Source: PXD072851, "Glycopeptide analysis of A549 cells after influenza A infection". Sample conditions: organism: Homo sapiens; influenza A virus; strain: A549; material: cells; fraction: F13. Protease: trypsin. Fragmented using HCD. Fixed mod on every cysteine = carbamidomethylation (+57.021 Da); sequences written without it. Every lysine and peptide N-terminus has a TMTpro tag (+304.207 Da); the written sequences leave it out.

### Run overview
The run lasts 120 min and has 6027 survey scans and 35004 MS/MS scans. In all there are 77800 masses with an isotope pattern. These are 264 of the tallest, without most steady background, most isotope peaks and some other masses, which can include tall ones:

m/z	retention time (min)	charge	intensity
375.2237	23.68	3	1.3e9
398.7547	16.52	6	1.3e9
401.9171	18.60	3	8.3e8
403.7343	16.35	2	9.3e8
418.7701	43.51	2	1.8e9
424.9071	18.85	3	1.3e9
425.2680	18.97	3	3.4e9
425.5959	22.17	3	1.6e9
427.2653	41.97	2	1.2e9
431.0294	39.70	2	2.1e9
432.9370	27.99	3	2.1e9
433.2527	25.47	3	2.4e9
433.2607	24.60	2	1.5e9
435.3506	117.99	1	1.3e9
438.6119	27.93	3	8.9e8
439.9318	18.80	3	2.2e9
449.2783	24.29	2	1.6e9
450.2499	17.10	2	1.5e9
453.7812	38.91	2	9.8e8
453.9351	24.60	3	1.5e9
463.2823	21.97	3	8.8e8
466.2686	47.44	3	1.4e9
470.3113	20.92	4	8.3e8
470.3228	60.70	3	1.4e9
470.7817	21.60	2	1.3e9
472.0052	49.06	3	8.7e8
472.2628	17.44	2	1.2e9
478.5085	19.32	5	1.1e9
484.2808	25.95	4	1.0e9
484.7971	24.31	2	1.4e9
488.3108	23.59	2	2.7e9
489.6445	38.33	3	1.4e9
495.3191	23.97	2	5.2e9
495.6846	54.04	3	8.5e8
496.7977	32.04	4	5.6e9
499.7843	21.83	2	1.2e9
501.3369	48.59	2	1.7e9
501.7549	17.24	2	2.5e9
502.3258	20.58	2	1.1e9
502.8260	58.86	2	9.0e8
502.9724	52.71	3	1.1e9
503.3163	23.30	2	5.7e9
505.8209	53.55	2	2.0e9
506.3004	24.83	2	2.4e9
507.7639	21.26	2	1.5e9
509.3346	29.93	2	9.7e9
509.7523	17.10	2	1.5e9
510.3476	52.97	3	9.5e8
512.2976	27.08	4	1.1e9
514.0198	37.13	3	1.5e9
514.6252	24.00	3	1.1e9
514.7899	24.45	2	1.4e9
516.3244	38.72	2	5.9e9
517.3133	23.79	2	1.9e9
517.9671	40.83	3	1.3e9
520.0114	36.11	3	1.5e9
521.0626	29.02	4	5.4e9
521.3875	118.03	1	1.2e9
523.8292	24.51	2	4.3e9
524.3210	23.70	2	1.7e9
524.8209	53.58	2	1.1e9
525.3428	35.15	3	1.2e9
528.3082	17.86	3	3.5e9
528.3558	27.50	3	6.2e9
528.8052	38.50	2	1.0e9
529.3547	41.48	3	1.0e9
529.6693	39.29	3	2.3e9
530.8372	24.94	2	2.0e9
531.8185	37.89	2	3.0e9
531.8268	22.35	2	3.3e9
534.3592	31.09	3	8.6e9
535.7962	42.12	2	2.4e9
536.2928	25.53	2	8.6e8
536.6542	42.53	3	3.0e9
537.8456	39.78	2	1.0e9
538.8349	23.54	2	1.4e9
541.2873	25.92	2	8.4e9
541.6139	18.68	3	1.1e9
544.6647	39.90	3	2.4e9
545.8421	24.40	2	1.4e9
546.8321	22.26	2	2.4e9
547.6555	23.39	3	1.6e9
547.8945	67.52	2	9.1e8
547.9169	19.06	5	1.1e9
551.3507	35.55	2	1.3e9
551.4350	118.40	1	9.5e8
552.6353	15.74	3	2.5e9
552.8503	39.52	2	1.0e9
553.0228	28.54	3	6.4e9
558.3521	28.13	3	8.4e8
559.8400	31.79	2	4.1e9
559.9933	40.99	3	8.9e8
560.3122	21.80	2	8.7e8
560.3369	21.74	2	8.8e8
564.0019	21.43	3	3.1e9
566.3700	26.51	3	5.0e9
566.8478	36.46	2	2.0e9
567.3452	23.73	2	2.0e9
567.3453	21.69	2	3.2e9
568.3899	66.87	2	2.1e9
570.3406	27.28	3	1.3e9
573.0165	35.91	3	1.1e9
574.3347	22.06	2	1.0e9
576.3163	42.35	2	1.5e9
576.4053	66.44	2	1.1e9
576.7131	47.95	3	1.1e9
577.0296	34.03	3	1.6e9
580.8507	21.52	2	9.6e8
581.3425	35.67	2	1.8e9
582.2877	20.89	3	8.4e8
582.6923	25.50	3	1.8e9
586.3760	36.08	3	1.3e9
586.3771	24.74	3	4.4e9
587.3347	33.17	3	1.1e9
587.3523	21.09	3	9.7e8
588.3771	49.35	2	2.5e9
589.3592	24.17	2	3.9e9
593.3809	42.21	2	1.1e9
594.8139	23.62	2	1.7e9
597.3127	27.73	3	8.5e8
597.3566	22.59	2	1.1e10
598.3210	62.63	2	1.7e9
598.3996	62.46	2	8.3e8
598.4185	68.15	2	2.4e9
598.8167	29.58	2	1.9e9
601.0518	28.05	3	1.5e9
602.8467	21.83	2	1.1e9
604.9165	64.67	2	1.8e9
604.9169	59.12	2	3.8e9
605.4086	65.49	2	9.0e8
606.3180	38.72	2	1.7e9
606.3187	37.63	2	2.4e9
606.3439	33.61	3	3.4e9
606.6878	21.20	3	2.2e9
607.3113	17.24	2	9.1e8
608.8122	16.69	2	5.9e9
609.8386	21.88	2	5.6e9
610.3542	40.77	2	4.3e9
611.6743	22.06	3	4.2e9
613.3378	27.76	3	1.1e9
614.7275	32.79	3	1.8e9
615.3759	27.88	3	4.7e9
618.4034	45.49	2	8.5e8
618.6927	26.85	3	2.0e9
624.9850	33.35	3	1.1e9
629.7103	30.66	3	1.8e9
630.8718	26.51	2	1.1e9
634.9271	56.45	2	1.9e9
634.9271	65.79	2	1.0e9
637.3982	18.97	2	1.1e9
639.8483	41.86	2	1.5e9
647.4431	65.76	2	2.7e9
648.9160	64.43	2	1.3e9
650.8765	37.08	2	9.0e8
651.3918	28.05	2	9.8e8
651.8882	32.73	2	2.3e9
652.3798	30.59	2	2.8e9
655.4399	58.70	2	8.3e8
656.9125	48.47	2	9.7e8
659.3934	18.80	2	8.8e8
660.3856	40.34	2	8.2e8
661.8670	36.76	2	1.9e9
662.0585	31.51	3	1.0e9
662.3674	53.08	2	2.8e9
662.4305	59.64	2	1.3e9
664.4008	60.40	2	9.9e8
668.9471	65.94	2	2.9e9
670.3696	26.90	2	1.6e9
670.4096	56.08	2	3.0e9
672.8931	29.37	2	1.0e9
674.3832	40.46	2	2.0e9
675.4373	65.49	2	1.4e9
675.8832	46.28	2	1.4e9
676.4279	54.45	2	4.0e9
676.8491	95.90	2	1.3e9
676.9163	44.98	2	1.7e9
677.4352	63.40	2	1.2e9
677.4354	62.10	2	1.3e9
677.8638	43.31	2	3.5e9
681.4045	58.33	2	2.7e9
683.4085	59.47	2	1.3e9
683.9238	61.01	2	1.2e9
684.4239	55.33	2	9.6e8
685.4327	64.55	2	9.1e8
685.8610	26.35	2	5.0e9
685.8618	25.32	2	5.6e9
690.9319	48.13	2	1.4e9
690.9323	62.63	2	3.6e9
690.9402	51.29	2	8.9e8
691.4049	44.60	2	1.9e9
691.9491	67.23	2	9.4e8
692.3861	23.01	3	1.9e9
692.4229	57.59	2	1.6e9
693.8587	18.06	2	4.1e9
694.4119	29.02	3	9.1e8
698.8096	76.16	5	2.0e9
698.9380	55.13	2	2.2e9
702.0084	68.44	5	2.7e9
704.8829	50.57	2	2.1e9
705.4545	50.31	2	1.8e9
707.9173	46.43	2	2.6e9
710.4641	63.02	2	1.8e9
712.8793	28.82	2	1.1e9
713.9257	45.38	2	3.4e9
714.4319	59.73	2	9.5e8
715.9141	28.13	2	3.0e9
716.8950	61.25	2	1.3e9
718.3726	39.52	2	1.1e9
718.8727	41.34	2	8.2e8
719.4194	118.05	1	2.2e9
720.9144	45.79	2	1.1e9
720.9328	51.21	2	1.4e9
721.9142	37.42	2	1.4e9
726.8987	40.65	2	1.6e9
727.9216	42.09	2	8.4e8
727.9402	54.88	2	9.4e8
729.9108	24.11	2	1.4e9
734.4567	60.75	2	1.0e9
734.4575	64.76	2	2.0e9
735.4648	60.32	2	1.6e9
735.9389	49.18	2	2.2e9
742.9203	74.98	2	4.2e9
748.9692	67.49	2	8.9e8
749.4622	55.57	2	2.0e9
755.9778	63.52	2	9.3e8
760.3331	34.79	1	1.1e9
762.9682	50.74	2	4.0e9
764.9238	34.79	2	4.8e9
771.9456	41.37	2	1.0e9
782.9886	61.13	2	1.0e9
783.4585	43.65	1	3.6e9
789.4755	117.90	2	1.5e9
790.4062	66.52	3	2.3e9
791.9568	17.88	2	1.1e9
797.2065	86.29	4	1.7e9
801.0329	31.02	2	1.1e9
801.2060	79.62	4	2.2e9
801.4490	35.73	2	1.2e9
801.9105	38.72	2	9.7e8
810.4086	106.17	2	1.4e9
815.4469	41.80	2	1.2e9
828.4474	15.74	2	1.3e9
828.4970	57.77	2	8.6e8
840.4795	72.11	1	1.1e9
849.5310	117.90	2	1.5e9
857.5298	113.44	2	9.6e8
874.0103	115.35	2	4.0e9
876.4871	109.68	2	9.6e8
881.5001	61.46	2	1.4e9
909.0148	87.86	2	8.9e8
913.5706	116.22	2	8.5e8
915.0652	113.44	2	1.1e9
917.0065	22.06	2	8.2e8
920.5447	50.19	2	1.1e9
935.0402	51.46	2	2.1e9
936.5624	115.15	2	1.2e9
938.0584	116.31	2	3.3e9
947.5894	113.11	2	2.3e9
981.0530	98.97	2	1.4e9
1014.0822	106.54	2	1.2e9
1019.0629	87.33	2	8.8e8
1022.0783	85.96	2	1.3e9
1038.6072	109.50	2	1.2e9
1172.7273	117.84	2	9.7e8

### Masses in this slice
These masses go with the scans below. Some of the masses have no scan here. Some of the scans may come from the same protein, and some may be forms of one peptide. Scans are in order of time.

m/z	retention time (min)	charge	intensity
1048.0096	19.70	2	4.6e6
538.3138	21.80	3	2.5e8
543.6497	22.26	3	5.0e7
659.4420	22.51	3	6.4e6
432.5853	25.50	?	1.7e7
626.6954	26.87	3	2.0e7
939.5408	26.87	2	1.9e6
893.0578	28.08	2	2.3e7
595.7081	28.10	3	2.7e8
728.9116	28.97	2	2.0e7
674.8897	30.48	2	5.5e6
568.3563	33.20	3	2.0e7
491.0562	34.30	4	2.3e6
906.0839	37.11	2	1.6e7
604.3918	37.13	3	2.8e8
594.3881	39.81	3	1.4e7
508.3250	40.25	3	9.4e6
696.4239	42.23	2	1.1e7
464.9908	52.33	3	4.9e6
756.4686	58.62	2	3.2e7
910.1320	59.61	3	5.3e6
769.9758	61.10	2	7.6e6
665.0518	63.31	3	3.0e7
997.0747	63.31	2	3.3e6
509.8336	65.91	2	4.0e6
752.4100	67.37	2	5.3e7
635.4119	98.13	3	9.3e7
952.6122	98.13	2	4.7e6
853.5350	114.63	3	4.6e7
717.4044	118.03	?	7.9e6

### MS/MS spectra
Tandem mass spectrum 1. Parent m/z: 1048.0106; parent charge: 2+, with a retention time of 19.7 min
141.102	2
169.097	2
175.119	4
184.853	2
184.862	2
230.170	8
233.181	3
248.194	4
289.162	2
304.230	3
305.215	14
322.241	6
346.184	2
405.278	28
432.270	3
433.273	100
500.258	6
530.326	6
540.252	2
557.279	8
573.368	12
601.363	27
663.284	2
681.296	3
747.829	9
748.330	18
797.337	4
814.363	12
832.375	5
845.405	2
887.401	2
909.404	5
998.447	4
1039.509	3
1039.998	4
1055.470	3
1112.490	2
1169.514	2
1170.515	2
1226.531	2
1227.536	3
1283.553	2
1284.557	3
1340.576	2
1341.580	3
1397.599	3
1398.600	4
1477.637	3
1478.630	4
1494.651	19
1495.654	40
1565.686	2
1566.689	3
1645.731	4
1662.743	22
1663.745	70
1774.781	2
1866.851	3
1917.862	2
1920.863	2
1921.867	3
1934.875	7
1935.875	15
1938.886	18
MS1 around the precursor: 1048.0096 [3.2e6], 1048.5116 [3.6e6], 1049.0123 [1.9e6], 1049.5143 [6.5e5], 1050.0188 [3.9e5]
Fragment assignments: 175.119: y1 +R, 289.162: y3 +GG, 346.184: y4 +G, 500.258: y6 +PG, 557.279: y7 +G, 814.363: y9 +PC, 998.447: y11 +PS, 1055.470: y12 +G, 1112.490: y13 +G, 1169.514: y14 +G, 1226.531: y15 +G, 1283.553: y16 +G, 1340.576: y17 +G, 1397.599: y18 +G, 1494.651: y19 +P, 747.829: y19^2, 1565.686: y20 +A, 1662.743: y21 +P, 433.273: b1 +Q, 530.326: b2 +P, 601.363: b3 +A, 540.252: y7-17, 797.337: y9-17, 1477.637: y19-17, 405.278: a1, 573.368: a3, 141.102: PA-28 internal, 169.097: PA internal, 305.215: tag ion, 1170.515: y14 M+1, 1227.536: y15 M+1, 1284.557: y16 M+1, 1398.600: y18 M+1, 1478.630: y19-17 M+1
Proposed peptide: QPAPGGGGGGGPSPCGPGGGGR
Estimated confidence: 99%

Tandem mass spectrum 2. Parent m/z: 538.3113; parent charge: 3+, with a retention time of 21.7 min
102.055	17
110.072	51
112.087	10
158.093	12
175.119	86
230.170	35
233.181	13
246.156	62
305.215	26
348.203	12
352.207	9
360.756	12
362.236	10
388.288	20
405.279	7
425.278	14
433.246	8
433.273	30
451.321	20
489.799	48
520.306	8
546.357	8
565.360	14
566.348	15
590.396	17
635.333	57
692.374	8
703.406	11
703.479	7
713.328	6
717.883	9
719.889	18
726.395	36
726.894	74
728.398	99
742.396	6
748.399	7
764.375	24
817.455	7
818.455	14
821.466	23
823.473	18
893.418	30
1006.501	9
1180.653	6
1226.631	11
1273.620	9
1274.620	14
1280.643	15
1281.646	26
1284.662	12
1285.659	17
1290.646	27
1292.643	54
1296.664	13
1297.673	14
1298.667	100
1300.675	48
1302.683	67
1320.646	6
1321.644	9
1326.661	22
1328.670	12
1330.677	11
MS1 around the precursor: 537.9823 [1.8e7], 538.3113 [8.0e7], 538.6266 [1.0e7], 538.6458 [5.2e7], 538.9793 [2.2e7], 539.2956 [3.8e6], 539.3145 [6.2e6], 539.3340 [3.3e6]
Fragment assignments: 175.119: y1 +R, 360.756: y3^2 +IK, 425.278: y4^2 +E, 489.799: y5^2 +E, 1180.653: y7 +SD, 362.236: b1 +G, 433.273: b2 +A, 520.306: b3 +S, 635.333: b4 +D, 764.375: b5 +E, 893.418: b6 +E, 1006.501: b7 +I, 158.093: y1-17, 590.396: y2-17, 703.479: y3-17, 405.279: a2, 102.055: imm E, 112.087: imm R-17, 305.215: tag ion
Proposed peptide: GASDEEIKR
Estimated confidence: 99%

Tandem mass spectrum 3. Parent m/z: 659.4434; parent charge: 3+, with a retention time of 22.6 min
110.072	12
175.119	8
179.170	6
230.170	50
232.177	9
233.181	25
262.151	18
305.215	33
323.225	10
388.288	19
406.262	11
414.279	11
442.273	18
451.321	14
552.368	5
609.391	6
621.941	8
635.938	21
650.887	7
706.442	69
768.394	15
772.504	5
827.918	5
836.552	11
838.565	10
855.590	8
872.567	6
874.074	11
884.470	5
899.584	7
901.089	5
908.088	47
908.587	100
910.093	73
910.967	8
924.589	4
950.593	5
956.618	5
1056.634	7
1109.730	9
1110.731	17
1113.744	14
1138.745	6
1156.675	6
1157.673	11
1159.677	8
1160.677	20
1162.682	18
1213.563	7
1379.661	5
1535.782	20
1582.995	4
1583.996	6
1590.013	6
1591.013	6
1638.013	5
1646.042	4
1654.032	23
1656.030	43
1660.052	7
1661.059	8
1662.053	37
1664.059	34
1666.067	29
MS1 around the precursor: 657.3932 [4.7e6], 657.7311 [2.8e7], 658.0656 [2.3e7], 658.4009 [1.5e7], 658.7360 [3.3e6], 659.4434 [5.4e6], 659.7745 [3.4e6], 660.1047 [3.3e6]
Fragment assignments: 451.321: y1 +K, 552.368: y2 +T, 609.391: y3 +G, 706.442: y4 +P, 1138.745: y5 +K, 406.262: b1 +T, 838.565: b2 +K, 635.938: b3^2 +K, 305.215: tag ion
Proposed peptide: TKKPGTK
Estimated confidence: 90%

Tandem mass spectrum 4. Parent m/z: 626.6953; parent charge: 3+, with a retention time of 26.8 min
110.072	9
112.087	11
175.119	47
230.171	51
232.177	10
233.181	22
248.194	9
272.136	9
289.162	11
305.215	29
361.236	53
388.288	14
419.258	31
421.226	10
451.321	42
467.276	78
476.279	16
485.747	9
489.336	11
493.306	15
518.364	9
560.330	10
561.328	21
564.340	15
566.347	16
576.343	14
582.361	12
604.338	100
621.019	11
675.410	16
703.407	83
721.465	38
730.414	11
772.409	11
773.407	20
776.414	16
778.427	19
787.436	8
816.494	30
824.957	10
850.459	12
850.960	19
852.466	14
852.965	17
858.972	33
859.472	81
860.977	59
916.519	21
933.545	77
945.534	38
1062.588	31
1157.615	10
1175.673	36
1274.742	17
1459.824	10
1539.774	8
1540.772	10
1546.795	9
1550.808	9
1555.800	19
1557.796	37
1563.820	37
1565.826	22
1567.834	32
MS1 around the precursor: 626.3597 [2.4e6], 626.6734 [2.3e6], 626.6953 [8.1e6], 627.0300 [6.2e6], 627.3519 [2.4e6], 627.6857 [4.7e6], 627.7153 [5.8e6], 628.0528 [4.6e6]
Fragment assignments: 175.119: y1 +R, 289.162: y2 +N, 721.465: y3 +K, 361.236: y3^2, 933.545: y5 +PD, 467.276: y5^2, 1062.588: y6 +E, 1175.673: y7 +I, 1274.742: y8 +V, 1459.824: y10 +GQ, 730.414: y10^2, 419.258: b1 +N, 476.279: b2 +G, 604.338: b3 +Q, 703.407: b4 +V, 816.494: b5 +I, 945.534: b6 +E, 1157.615: b8 +PD, 272.136: y2-17, 916.519: y5-17, 576.343: a3, 675.410: a4, 621.019: p-17^3, 112.087: imm R-17, 305.215: tag ion
Proposed peptide: NGQVIEPDKNR
Estimated confidence: 99%

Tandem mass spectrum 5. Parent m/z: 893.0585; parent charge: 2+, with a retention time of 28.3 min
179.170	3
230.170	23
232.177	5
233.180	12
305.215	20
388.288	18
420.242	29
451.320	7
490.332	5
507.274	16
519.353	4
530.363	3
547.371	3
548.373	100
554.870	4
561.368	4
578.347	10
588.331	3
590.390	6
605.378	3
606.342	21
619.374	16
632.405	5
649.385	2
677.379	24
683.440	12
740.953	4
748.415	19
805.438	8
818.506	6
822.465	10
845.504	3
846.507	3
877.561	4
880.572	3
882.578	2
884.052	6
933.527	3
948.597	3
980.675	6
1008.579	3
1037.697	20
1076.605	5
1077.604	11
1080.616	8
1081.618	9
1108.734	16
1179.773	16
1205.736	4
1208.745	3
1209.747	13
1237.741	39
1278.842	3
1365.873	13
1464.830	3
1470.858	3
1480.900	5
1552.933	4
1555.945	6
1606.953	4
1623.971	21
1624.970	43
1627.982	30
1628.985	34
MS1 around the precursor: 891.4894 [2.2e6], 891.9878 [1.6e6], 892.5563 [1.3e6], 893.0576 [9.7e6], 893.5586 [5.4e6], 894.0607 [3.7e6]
Fragment assignments: 451.320: y1 +K, 548.373: y2 +P, 980.675: y3 +K, 1037.697: y4 +G, 519.353: y4^2, 1108.734: y5 +A, 554.870: y5^2, 1179.773: y6 +A, 590.390: y6^2, 1278.842: y7 +V, 1365.873: y8 +S, 683.440: y8^2, 420.242: b1 +D, 507.274: b2 +S, 606.342: b3 +V, 677.379: b4 +A, 748.415: b5 +A, 805.438: b6 +G, 1237.741: b7 +K, 619.374: b7^2, 530.363: y2-18, 588.331: b3-18, 578.347: a3, 649.385: a4, 1209.747: a7, 884.052: p-18^2, 490.332: GK internal, 561.368: AGK internal, 632.405: AAGK internal, 305.215: tag ion
Proposed peptide: DSVAAGKPK
Estimated confidence: 99%

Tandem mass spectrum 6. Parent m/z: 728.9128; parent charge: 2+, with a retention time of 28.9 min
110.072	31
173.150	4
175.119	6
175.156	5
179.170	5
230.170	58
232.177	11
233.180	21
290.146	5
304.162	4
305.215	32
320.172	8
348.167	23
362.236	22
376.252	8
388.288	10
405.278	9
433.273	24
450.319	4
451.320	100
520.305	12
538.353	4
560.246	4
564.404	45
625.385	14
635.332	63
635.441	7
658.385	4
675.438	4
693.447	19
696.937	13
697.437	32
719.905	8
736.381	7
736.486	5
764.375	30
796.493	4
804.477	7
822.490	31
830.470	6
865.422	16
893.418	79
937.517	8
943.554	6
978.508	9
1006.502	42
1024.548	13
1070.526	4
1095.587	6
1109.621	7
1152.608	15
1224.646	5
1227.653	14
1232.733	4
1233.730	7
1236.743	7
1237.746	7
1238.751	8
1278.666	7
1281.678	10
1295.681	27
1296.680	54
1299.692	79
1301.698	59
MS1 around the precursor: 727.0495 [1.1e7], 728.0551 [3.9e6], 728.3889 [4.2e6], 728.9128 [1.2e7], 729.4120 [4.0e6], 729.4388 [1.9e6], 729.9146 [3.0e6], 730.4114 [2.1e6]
Against scan 2, the neutral mass is about 156.10 Da lighter. Shared peaks include that scan's b1, b2, b3, b4, b5, b6 and b7. Moved by the same mass: that scan's y7 to 1024.548 (y6 here).
Fragment assignments: 451.320: y1 +K, 564.404: y2 +I, 693.447: y3 +E, 822.490: y4 +E, 937.517: y5 +D, 1024.548: y6 +S, 1095.587: y7 +A, 362.236: b1 +G, 433.273: b2 +A, 520.305: b3 +S, 635.332: b4 +D, 764.375: b5 +E, 893.418: b6 +E, 1006.502: b7 +I, 675.438: y3-18, 804.477: y4-18, 405.278: a2, 736.381: a5, 865.422: a6, 978.508: a7, 719.905: p-18^2, 305.215: tag ion
Proposed peptide: GASDEEIK
Estimated confidence: 99%

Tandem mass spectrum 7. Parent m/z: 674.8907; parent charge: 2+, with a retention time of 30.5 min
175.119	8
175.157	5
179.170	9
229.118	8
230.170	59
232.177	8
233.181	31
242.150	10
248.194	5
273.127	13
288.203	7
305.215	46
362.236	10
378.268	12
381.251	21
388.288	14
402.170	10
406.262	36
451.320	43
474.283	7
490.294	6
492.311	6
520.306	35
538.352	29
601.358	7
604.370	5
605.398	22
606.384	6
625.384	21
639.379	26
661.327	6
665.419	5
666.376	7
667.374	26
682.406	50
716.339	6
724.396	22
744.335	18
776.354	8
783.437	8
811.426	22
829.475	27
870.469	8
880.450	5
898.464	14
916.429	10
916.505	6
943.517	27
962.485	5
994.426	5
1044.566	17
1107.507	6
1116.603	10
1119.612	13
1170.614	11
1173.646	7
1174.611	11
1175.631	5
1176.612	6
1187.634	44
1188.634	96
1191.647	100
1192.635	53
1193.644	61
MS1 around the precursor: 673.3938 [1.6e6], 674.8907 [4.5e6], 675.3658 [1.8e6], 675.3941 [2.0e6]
Fragment assignments: 451.320: y1 +K, 538.352: y2 +S, 625.384: y3 +S, 682.406: y4 +G, 829.475: y5 +F, 943.517: y6 +N, 406.262: b1 +T, 520.306: b2 +N, 667.374: b3 +F, 724.396: b4 +G, 811.426: b5 +S, 898.464: b6 +S, 880.450: b6-18, 378.268: a1, 492.311: a2, 639.379: a3, 783.437: a5, 870.469: a6, 666.376: p-17^2, 305.215: tag ion
Proposed peptide: TNFGSSK
Estimated confidence: 99%

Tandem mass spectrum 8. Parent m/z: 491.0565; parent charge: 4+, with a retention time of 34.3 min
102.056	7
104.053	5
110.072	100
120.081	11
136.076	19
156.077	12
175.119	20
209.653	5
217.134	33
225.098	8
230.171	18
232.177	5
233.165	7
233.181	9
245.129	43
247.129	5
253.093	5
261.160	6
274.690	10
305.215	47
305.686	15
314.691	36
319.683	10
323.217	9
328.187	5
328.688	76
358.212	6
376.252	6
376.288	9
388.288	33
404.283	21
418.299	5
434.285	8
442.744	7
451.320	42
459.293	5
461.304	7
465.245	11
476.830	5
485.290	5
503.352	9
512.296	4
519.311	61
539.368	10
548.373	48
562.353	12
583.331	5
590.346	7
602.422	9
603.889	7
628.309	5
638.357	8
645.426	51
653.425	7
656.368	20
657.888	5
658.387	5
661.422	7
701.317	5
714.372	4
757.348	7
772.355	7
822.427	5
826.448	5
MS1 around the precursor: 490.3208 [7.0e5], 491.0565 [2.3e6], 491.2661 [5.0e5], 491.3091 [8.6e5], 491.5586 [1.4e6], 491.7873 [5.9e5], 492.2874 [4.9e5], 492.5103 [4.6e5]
Fragment assignments: 451.320: y1 +K, 548.373: y2 +P, 274.690: y2^2, 645.426: y3 +P, 323.217: y3^2, 539.368: y4^2 +K, 603.889: y5^2 +E, 653.425: y6^2 +V, 404.283: b1 +V, 519.311: b2 +N[Deamidated], 656.368: b3 +H, 328.688: b3^2, 442.744: b5^2 +VE, 638.357: b3-18, 319.683: b3-18^2, 376.288: a1, 225.098: N[Deamidated]H-28 internal, 253.093: N[Deamidated]H internal, 562.353: EK internal, 661.422: VEK internal, 102.056: imm E, 110.072: imm H, 305.215: tag ion
Proposed peptide: VN[Deamidated]HVEKPPK
Estimated confidence: 99%

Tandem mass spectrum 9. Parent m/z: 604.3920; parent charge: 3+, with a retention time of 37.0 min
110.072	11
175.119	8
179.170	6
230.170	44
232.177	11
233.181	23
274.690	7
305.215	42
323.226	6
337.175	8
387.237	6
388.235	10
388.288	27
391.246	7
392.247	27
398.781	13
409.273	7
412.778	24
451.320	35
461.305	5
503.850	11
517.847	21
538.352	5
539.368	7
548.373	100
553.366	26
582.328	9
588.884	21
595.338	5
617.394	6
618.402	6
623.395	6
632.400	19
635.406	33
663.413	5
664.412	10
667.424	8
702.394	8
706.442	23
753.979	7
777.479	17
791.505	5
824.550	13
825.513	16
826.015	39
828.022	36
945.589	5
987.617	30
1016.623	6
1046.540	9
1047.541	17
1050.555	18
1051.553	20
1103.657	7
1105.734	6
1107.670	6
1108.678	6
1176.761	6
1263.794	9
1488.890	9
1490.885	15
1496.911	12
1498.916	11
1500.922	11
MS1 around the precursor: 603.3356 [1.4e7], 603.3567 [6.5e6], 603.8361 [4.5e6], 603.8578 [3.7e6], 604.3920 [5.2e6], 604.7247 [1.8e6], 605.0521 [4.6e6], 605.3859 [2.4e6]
Fragment assignments: 451.320: y1 +K, 548.373: y2 +P, 274.690: y2^2, 635.406: y3 +S, 706.442: y4 +A, 777.479: y5 +A, 987.617: y7 +PL, 392.247: b1 +S, 824.550: b2 +K, 412.778: b2^2, 461.305: b3^2 +P, 517.847: b4^2 +L, 1105.734: b5 +A, 553.366: b5^2, 1176.761: b6 +A, 588.884: b6^2, 1263.794: b7 +S, 632.400: b7^2, 617.394: y3-18, 623.395: b7-18^2, 305.215: tag ion
Proposed peptide: SKPLAASPK
Estimated confidence: 99%

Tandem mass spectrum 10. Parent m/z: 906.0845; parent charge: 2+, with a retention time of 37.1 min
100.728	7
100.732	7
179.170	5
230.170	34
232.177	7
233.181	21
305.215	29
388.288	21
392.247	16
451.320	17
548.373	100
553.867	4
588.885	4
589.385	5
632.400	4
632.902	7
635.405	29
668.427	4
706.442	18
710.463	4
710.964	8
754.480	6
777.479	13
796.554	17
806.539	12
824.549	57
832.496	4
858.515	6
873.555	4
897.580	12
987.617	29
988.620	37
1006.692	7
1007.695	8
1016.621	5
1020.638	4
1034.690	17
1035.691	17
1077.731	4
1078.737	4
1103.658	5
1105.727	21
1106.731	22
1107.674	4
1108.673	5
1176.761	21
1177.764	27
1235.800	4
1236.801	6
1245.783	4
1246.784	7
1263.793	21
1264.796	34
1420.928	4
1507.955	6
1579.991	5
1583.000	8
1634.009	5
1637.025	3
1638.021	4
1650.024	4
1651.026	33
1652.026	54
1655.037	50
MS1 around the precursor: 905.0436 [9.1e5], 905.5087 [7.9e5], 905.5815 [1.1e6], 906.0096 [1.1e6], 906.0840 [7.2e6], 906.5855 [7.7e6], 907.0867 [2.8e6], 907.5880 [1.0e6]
Same neutral mass as scan 9, at another charge and at about the same time. Recurring here: that scan's b7, b7^2, y1, y2, y3, y4, y5 and y7.
Fragment assignments: 451.320: y1 +K, 548.373: y2 +P, 635.405: y3 +S, 706.442: y4 +A, 777.479: y5 +A, 987.617: y7 +PL, 710.463: y8^2 +K, 392.247: b1 +S, 824.549: b2 +K, 1034.690: b4 +PL, 1105.727: b5 +A, 1176.761: b6 +A, 588.885: b6^2, 1263.793: b7 +S, 632.400: b7^2, 806.539: b2-18, 1245.783: b7-18, 796.554: a2, 1006.692: a4, 1077.731: a5, 1235.800: a7, 305.215: tag ion, 589.385: b6^2 M+1, 988.620: y7 M+1, 1007.695: a4 M+1, 1035.691: b4 M+1, 1078.737: a5 M+1, 1106.731: b5 M+1, 1177.764: b6 M+1
Proposed peptide: SKPLAASPK
Estimated confidence: 99%

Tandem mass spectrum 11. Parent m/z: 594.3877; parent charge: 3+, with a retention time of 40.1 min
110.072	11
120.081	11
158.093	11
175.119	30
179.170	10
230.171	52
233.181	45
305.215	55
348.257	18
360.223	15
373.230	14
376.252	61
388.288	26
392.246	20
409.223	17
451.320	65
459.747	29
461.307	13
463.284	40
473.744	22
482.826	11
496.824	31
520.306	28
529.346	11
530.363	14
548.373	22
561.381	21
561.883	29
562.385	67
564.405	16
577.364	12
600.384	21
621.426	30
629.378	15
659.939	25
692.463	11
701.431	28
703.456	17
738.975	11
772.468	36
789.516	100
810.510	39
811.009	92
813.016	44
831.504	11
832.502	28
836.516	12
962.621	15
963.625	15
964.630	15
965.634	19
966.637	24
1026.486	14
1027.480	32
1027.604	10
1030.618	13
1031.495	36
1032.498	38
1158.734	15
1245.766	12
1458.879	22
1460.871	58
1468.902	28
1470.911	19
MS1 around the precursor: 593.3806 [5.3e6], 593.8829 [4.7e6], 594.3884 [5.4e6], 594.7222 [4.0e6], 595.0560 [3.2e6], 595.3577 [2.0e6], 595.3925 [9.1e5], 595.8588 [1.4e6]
Fragment assignments: 451.320: y1 +K, 564.405: y2 +L, 621.426: y3 +G, 692.463: y4 +A, 789.516: y5 +P, 659.939: y7^2 +PK, 703.456: y8^2 +S, 376.252: b1 +A, 463.284: b2 +S, 496.824: b4^2 +PK, 348.257: a1, 305.215: tag ion
Proposed peptide: ASPKPAGLK
Estimated confidence: 99%

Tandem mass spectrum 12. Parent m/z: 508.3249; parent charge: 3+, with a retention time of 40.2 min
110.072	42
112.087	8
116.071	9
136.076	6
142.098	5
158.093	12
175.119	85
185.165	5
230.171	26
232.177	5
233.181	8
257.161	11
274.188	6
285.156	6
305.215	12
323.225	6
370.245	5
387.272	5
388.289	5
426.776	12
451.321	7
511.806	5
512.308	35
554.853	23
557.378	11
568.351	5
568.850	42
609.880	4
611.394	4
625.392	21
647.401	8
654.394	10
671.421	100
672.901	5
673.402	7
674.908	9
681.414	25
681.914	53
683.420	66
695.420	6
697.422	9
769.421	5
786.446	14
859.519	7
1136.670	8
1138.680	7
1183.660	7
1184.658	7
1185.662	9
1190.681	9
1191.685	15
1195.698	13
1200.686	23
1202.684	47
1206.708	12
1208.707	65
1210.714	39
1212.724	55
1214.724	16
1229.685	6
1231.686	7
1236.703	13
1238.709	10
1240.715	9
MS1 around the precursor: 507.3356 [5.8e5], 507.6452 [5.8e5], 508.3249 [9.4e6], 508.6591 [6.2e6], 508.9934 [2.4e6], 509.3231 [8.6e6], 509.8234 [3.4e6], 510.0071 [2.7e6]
Fragment assignments: 175.119: y1 +R, 274.188: y2 +V, 387.272: y3 +L, 557.378: y5 +GL, 671.421: y6 +N, 786.446: y7 +D, 426.776: b2^2 +KD, 512.308: b4^2 +NG, 568.850: b5^2 +L, 625.392: b6^2 +L, 158.093: y1-17, 257.161: y2-17, 370.245: y3-17, 654.394: y6-17, 769.421: y7-17, 285.156: NGL internal, 112.087: imm R-17, 305.215: tag ion
Proposed peptide: KDNGLLVR
Estimated confidence: 99%

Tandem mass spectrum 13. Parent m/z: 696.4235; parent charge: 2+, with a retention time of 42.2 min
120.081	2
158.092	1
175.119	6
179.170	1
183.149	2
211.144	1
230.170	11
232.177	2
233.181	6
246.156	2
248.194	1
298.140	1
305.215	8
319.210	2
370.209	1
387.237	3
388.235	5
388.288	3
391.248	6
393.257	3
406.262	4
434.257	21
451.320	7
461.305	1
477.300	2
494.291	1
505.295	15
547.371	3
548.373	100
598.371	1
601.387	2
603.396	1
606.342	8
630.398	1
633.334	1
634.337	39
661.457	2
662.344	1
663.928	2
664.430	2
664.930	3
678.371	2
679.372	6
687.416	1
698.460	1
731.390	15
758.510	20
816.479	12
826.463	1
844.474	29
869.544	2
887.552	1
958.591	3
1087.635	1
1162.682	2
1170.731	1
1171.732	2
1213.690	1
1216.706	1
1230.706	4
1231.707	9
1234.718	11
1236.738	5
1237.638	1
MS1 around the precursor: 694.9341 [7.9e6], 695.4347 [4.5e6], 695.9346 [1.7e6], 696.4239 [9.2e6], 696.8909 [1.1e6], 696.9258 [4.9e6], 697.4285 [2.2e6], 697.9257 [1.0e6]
Fragment assignments: 451.320: y1 +K, 548.373: y2 +P, 661.457: y3 +I, 758.510: y4 +P, 887.552: y5 +E, 958.591: y6 +A, 434.257: b1 +E, 505.295: b2 +A, 634.337: b3 +E, 731.390: b4 +P, 844.474: b5 +I, 869.544: y5-18, 826.463: b5-18, 406.262: a1, 477.300: a2, 606.342: a3, 816.479: a5, 687.416: p-18^2, 183.149: PI-28 internal, 211.144: PI internal, 298.140: AEP internal, 305.215: tag ion
Proposed peptide: EAEPIPK
Estimated confidence: 99%

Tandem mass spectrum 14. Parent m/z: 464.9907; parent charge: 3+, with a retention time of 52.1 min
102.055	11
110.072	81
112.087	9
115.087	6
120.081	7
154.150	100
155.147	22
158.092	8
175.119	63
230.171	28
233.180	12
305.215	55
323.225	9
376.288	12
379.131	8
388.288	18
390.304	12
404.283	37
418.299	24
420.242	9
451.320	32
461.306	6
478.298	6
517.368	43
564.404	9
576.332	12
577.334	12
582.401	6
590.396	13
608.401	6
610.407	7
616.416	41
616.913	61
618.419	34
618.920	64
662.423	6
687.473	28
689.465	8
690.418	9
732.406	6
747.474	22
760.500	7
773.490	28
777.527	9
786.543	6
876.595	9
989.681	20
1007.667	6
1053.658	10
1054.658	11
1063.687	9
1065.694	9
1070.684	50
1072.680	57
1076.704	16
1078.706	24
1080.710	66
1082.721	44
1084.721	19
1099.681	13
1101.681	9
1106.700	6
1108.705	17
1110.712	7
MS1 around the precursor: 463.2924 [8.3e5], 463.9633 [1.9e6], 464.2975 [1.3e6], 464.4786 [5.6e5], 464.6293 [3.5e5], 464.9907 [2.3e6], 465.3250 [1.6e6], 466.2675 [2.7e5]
Fragment assignments: 175.119: y1 +R, 777.527: y4 +AVK, 876.595: y5 +V, 989.681: y6 +L, 404.283: b1 +V, 517.368: b2 +L, 687.473: b4 +VA, 786.543: b5 +V, 158.092: y1-17, 590.396: y2-17, 689.465: y3-17, 760.500: y4-17, 376.288: a1, 112.087: imm R-17, 305.215: tag ion
Proposed peptide: VLVAVKR
Estimated confidence: 99%

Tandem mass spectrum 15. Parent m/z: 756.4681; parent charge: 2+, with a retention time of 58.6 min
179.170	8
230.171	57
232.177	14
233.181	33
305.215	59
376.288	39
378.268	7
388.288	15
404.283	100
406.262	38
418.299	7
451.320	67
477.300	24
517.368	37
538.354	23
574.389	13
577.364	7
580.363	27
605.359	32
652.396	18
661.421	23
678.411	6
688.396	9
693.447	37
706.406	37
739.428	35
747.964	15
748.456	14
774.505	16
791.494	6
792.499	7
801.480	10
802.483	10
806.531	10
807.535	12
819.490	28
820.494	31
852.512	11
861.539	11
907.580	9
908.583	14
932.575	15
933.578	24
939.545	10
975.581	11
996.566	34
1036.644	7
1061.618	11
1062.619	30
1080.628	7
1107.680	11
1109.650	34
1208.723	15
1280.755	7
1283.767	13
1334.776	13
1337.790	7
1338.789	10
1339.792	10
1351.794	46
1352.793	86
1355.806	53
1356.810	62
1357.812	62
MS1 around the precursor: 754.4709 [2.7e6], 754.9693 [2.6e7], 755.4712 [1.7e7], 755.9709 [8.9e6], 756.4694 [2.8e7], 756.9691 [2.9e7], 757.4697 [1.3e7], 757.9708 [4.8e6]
Fragment assignments: 451.320: y1 +K, 580.363: y2 +E, 693.447: y3 +L, 806.531: y4 +I, 907.580: y5 +T, 406.262: b1 +T, 477.300: b2 +A, 605.359: b3 +Q, 706.406: b4 +T, 819.490: b5 +I, 932.575: b6 +L, 1061.618: b7 +E, 688.396: b4-18, 801.480: b5-18, 378.268: a1, 577.364: a3, 678.411: a4, 791.494: a5, 305.215: tag ion, 792.499: a5 M+1, 802.483: b5-18 M+1
Proposed peptide: TAQTILEK
Estimated confidence: 99%
Probable co-eluting peptide: VIGSLSNSK/2 at m/z 756.97, with 517.368: b2, 538.354: y2, 574.389: b3, 652.396: y3, 661.421: b4, 739.428: y4, 774.505: b5, 852.512: y5, 861.539: b6, 939.545: y6, 975.581: b7, 996.566: y7, 1062.619: b8, 1109.650: y8

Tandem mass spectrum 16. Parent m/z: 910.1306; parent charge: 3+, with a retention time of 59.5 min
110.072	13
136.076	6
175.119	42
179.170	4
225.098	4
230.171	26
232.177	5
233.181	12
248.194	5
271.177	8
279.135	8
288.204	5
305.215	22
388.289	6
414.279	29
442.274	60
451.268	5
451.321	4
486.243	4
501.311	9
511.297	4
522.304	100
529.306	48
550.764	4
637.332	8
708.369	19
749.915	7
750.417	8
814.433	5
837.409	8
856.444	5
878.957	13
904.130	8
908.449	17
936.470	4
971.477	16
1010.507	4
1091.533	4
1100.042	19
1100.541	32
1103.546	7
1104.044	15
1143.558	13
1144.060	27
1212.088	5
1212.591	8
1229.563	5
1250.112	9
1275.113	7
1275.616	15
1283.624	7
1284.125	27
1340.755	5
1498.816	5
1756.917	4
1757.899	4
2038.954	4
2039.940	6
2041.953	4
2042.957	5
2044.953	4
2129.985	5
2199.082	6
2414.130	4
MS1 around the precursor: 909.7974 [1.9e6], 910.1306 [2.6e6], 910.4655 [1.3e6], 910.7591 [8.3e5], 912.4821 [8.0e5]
Fragment assignments: 175.119: y1 +R, 288.204: y2 +I, 451.268: y3 +Y, 522.304: y4 +A, 637.332: y5 +D, 708.369: y6 +A, 837.409: y7 +E, 908.449: y8 +A, 1340.755: y9 +K, 1498.816: y11 +SA, 749.915: y11^2, 814.433: y12^2 +E, 1756.917: y13 +E, 878.957: y13^2, 936.470: y14^2 +D, 2199.082: y17 +PTE, 1100.042: y17^2, 1143.558: y18^2 +S, 442.274: b1 +H, 529.306: b2 +S, 856.444: b5 +PTE, 971.477: b6 +D, 486.243: b6^2, 550.764: b7^2 +E, 1229.563: b8 +E, 1010.507: b13^2, 1103.546: b15^2 +AD, 271.177: y2-17, 1091.533: y17-17^2, 511.297: b2-18, 1212.088: b17-17^2, 414.279: a1, 501.311: a2, 904.130: p-17^3, 110.072: imm H, 136.076: imm Y, 305.215: tag ion, 750.417: y11^2 M+1, 1100.541: y17^2 M+1, 1104.044: b15^2 M+1, 1144.060: y18^2 M+1, 1212.591: b17-17^2 M+1
Proposed peptide: HSPTEDEESAKAEADAYIR as its M+1 isotope
Estimated confidence: 99%

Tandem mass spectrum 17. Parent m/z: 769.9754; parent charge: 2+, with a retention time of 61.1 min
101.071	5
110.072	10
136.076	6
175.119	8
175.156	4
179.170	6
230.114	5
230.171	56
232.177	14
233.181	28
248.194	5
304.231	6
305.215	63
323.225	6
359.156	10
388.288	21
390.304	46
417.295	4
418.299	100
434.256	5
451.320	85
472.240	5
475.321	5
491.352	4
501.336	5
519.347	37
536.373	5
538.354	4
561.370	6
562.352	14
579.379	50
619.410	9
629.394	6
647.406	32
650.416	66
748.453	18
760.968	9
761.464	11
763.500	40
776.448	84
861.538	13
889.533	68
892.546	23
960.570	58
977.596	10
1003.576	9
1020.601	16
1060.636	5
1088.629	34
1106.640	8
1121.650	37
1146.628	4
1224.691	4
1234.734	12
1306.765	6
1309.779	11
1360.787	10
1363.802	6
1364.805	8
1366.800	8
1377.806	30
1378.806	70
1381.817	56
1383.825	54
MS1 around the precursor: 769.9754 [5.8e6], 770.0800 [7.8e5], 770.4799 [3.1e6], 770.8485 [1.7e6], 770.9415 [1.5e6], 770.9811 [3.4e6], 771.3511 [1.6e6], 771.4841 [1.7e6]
Fragment assignments: 451.320: y1 +K, 579.379: y2 +Q, 650.416: y3 +A, 763.500: y4 +L, 892.546: y5 +E, 1020.601: y6 +Q, 1121.650: y7 +T, 418.299: b1 +L, 519.347: b2 +T, 647.406: b3 +Q, 776.448: b4 +E, 889.533: b5 +L, 960.570: b6 +A, 1088.629: b7 +Q, 561.370: y2-18, 562.352: y2-17, 1003.576: y6-17, 501.336: b2-18, 629.394: b3-18, 390.304: a1, 491.352: a2, 619.410: a3, 748.453: a4, 861.538: a5, 1060.636: a7, 760.968: p-18^2, 761.464: p-17^2, 230.114: TQ internal, 359.156: TQE internal, 472.240: TQEL internal, 101.071: imm Q, 305.215: tag ion
Proposed peptide: LTQELAQK
Estimated confidence: 99%

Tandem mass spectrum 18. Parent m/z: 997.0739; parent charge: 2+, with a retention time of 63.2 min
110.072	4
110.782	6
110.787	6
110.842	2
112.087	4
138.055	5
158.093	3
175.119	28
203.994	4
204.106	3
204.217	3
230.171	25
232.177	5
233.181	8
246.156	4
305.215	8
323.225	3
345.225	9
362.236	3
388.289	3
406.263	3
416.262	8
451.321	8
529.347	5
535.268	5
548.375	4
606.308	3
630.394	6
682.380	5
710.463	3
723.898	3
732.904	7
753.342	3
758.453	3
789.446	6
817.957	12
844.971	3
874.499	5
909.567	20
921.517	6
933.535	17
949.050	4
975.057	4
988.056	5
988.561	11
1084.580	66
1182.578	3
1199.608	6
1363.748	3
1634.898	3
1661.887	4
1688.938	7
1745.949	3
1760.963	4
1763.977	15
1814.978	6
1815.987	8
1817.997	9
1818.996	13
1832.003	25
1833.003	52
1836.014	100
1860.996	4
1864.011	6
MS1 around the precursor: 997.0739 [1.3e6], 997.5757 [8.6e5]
Fragment assignments: 175.119: y1 +R, 246.156: y2 +A, 416.262: y4 +GL, 529.347: y5 +L, 630.394: y6 +T, 758.453: y7 +Q, 921.517: y8 +Y, 1084.580: y9 +Y, 1199.608: y10 +D, 362.236: b1 +G, 909.567: b3 +KD, 1363.748: b6 +YYQ, 682.380: b6^2, 732.904: b7^2 +T, 789.446: b8^2 +L, 1634.898: b9 +G, 817.957: b9^2, 874.499: b10^2 +L, 158.093: y1-17, 1182.578: y10-17, 723.898: b7-18^2, 988.561: p-17^2, 112.087: imm R-17, 305.215: tag ion
Proposed peptide: GKDYYQTLGLAR
Estimated confidence: 99%

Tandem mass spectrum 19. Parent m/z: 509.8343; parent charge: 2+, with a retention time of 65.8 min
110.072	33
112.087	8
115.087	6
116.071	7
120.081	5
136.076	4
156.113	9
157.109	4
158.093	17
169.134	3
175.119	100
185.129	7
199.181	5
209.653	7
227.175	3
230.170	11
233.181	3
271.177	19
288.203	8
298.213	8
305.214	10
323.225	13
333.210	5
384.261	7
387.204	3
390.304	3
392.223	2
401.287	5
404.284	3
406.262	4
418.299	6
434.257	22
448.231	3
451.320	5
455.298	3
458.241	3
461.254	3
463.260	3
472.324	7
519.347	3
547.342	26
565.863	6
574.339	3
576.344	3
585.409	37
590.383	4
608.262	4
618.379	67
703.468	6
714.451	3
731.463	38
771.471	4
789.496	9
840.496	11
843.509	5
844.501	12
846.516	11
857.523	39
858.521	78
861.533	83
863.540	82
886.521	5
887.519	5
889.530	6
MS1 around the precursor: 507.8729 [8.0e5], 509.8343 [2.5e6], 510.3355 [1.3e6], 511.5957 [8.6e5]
Fragment assignments: nothing assigned
Proposed peptide: none found

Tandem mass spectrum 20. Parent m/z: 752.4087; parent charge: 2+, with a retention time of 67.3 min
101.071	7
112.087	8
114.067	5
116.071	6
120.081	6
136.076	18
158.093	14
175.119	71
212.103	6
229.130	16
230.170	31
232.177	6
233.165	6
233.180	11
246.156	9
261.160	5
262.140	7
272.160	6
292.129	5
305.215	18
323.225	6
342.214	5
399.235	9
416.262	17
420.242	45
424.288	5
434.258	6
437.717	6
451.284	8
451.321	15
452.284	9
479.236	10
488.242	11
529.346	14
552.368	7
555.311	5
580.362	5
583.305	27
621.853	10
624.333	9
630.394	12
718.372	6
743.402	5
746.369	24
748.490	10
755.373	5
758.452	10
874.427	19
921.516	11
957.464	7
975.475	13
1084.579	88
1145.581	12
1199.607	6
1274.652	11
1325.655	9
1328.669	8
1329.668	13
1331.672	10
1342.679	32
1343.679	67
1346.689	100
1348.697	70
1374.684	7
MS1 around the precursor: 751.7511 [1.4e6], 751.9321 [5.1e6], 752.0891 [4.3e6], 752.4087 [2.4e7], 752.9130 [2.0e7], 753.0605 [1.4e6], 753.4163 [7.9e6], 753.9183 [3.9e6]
Against scan 18, this peptide measures about 489.33 Da lighter. Recurring here: that scan's y1, y2, y4, y5, y6, y7, y8 and y9. Shifted by that mass: scan 18's b3 to 420.242 (b1 here), b6 to 874.427 (b4 here), b9 to 1145.581 (b7 here).
Fragment assignments: 175.119: y1 +R, 246.156: y2 +A, 416.262: y4 +GL, 529.346: y5 +L, 630.394: y6 +T, 758.452: y7 +Q, 921.516: y8 +Y, 1084.579: y9 +Y, 420.242: b1 +D, 583.305: b2 +Y, 746.369: b3 +Y, 874.427: b4 +Q, 975.475: b5 +T, 1145.581: b7 +LG, 158.093: y1-17, 229.130: y2-17, 342.214: y3-17, 399.235: y4-17, 957.464: b5-18, 555.311: a2, 718.372: a3, 743.402: p-18^2, 272.160: TLG internal, 292.129: YQ internal, 101.071: imm Q, 112.087: imm R-17, 136.076: imm Y, 305.215: tag ion
Proposed peptide: DYYQTLGLAR
Estimated confidence: 99%

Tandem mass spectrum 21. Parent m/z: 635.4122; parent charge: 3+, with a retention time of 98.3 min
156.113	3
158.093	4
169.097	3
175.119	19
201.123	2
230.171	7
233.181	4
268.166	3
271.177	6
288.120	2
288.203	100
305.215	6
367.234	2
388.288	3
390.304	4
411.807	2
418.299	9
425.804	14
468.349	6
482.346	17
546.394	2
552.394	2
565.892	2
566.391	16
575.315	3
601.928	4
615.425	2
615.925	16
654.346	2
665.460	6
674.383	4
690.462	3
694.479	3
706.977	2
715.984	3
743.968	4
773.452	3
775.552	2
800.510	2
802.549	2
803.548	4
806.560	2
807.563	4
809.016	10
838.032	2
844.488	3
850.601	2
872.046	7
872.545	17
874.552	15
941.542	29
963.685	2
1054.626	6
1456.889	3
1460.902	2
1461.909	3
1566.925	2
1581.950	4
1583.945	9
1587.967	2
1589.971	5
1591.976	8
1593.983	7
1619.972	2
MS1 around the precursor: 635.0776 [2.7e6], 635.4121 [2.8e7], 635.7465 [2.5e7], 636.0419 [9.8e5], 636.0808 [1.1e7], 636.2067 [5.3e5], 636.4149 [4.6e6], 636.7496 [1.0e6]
Fragment assignments: 175.119: y1 +R, 288.203: y2 +L, 575.315: y5 +TAD, 674.383: y6 +V, 773.452: y7 +V, 844.488: y8 +A, 941.542: y9 +P, 1054.626: y10 +L, 743.968: y11^2 +K, 418.299: b1 +L, 850.601: b2 +K, 425.804: b2^2, 963.685: b3 +L, 482.346: b3^2, 566.391: b5^2 +PA, 615.925: b6^2 +V, 665.460: b7^2 +V, 715.984: b8^2 +T, 809.016: b10^2 +AD, 158.093: y1-17, 271.177: y2-17, 706.977: b8-18^2, 390.304: a1, 169.097: PA internal, 201.123: VT internal, 268.166: PAV internal, 288.120: TAD internal, 367.234: PAVV internal, 546.394: KL internal, 305.215: tag ion
Proposed peptide: LKLPAVVTADLR
Estimated confidence: 99%

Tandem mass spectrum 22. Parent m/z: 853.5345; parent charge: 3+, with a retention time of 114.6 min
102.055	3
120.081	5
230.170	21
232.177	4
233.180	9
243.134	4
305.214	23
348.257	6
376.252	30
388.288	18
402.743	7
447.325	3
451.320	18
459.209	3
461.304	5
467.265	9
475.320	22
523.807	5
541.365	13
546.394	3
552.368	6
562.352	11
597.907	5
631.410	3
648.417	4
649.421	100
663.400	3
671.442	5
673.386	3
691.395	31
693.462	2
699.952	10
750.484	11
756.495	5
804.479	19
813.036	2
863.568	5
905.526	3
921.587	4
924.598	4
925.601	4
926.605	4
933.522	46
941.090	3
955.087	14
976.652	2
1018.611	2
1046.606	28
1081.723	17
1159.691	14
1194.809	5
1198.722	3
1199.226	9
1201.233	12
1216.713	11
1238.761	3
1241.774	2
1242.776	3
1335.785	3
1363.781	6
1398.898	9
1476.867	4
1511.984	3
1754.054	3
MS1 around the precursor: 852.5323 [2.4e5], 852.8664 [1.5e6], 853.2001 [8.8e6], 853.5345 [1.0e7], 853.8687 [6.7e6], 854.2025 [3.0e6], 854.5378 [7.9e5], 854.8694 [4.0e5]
Fragment assignments: 451.320: y1 +K, 552.368: y2 +T, 649.421: y3 +P, 1081.723: y4 +K, 541.365: y4^2, 1194.809: y5 +I, 597.907: y5^2, 671.442: y6^2 +F, 1398.898: y7 +G, 699.952: y7^2, 1511.984: y8 +L, 756.495: y8^2, 813.036: y9^2 +L, 376.252: b1 +A, 475.320: b2 +V, 562.352: b3 +S, 691.395: b4 +E, 804.479: b5 +L, 933.522: b6 +E, 1046.606: b7 +L, 1159.691: b8 +L, 1216.713: b9 +G, 1363.781: b10 +F, 1476.867: b11 +I, 955.087: b12^2 +K, 631.410: y3-18, 673.386: b4-18, 348.257: a1, 447.325: a2, 663.400: a4, 905.526: a6, 1018.611: a7, 1335.785: a10, 243.134: EL internal, 459.209: SELE internal, 546.394: IK internal, 693.462: FIK internal, 750.484: GFIK internal, 102.055: imm E, 120.081: imm F, 305.214: tag ion
Proposed peptide: AVSELELLGFIKPTK as its M+1 isotope
Estimated confidence: 99%

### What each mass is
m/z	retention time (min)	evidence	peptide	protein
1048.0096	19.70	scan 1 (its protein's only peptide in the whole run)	QPAPGGGGGGGPSPCGPGGGGR	YTHDC2 (rests on one peptide)
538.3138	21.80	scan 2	GASDEEIKR	DNAJB1
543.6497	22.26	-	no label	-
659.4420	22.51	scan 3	TKKPGTK	MAP1B
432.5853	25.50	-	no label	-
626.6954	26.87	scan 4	NGQVIEPDKNR	ZC3H7A
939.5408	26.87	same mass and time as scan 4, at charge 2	NGQVIEPDKNR	ZC3H7A
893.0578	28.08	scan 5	DSVAAGKPK	MAP1B
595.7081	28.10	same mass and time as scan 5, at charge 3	DSVAAGKPK	MAP1B
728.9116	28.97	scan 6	GASDEEIK	DNAJB1
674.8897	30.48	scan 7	TNFGSSK	TRIO (or a close relative)
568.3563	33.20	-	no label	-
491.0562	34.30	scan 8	VN[Deamidated]HVEKPPK	MAP1B
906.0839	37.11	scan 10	SKPLAASPK	MAP1B
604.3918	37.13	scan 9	SKPLAASPK	MAP1B
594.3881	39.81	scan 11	ASPKPAGLK	MAP1B
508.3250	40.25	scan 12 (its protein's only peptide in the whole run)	KDNGLLVR	PWWP2A (rests on one peptide)
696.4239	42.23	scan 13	EAEPIPK	TRIO
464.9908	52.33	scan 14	VLVAVKR	ETFB
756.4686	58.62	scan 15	TAQTILEK	RNASEH2A
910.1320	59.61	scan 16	HSPTEDEESAKAEADAYIR as its M+1 isotope	MAP1B
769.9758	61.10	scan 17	LTQELAQK	ZC3H7A
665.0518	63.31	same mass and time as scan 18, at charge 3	GKDYYQTLGLAR	DNAJB1
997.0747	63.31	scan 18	GKDYYQTLGLAR	DNAJB1
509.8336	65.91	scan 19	no label	-
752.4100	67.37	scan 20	DYYQTLGLAR	DNAJB1
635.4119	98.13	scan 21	LKLPAVVTADLR	ETFB
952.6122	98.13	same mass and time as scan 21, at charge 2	LKLPAVVTADLR	ETFB
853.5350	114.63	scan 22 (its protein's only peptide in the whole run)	AVSELELLGFIKPTK as its M+1 isotope	ORC3 (rests on one peptide)
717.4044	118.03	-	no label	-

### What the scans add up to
- Scans 2, 6, 18 and 20: 4 peptides of DnaJ homolog subfamily B member 1 (DNAJB1, P25685). These scans cover residues 2-22 of its 340 residues.
- Scans 3, 5, 8, 9, 10, 11 and 16: 6 peptides of Microtubule-associated protein 1B (MAP1B, P46821). These scans cover residues 571-579, 769-777, 969-987, 2245-2251 and 2265-2278 of its 2468 residues.
- Scans 4 and 17: 2 peptides of Zinc finger CCCH domain-containing protein 7A (ZC3H7A, Q8IWR0). These scans cover residues 162-169 and 718-728 of its 971 residues.
- Scans 7 and 13: 2 peptides of Triple functional domain protein (TRIO, O75962). These scans cover residues 170-176 and 2405-2411 of its 3097 residues. 1 of the peptides could also come from a close relative.
- Scans 14 and 21: 2 peptides of Electron transfer flavoprotein subunit beta (ETFB, P38117). These scans cover residues 6-12 and 175-186 of its 255 residues.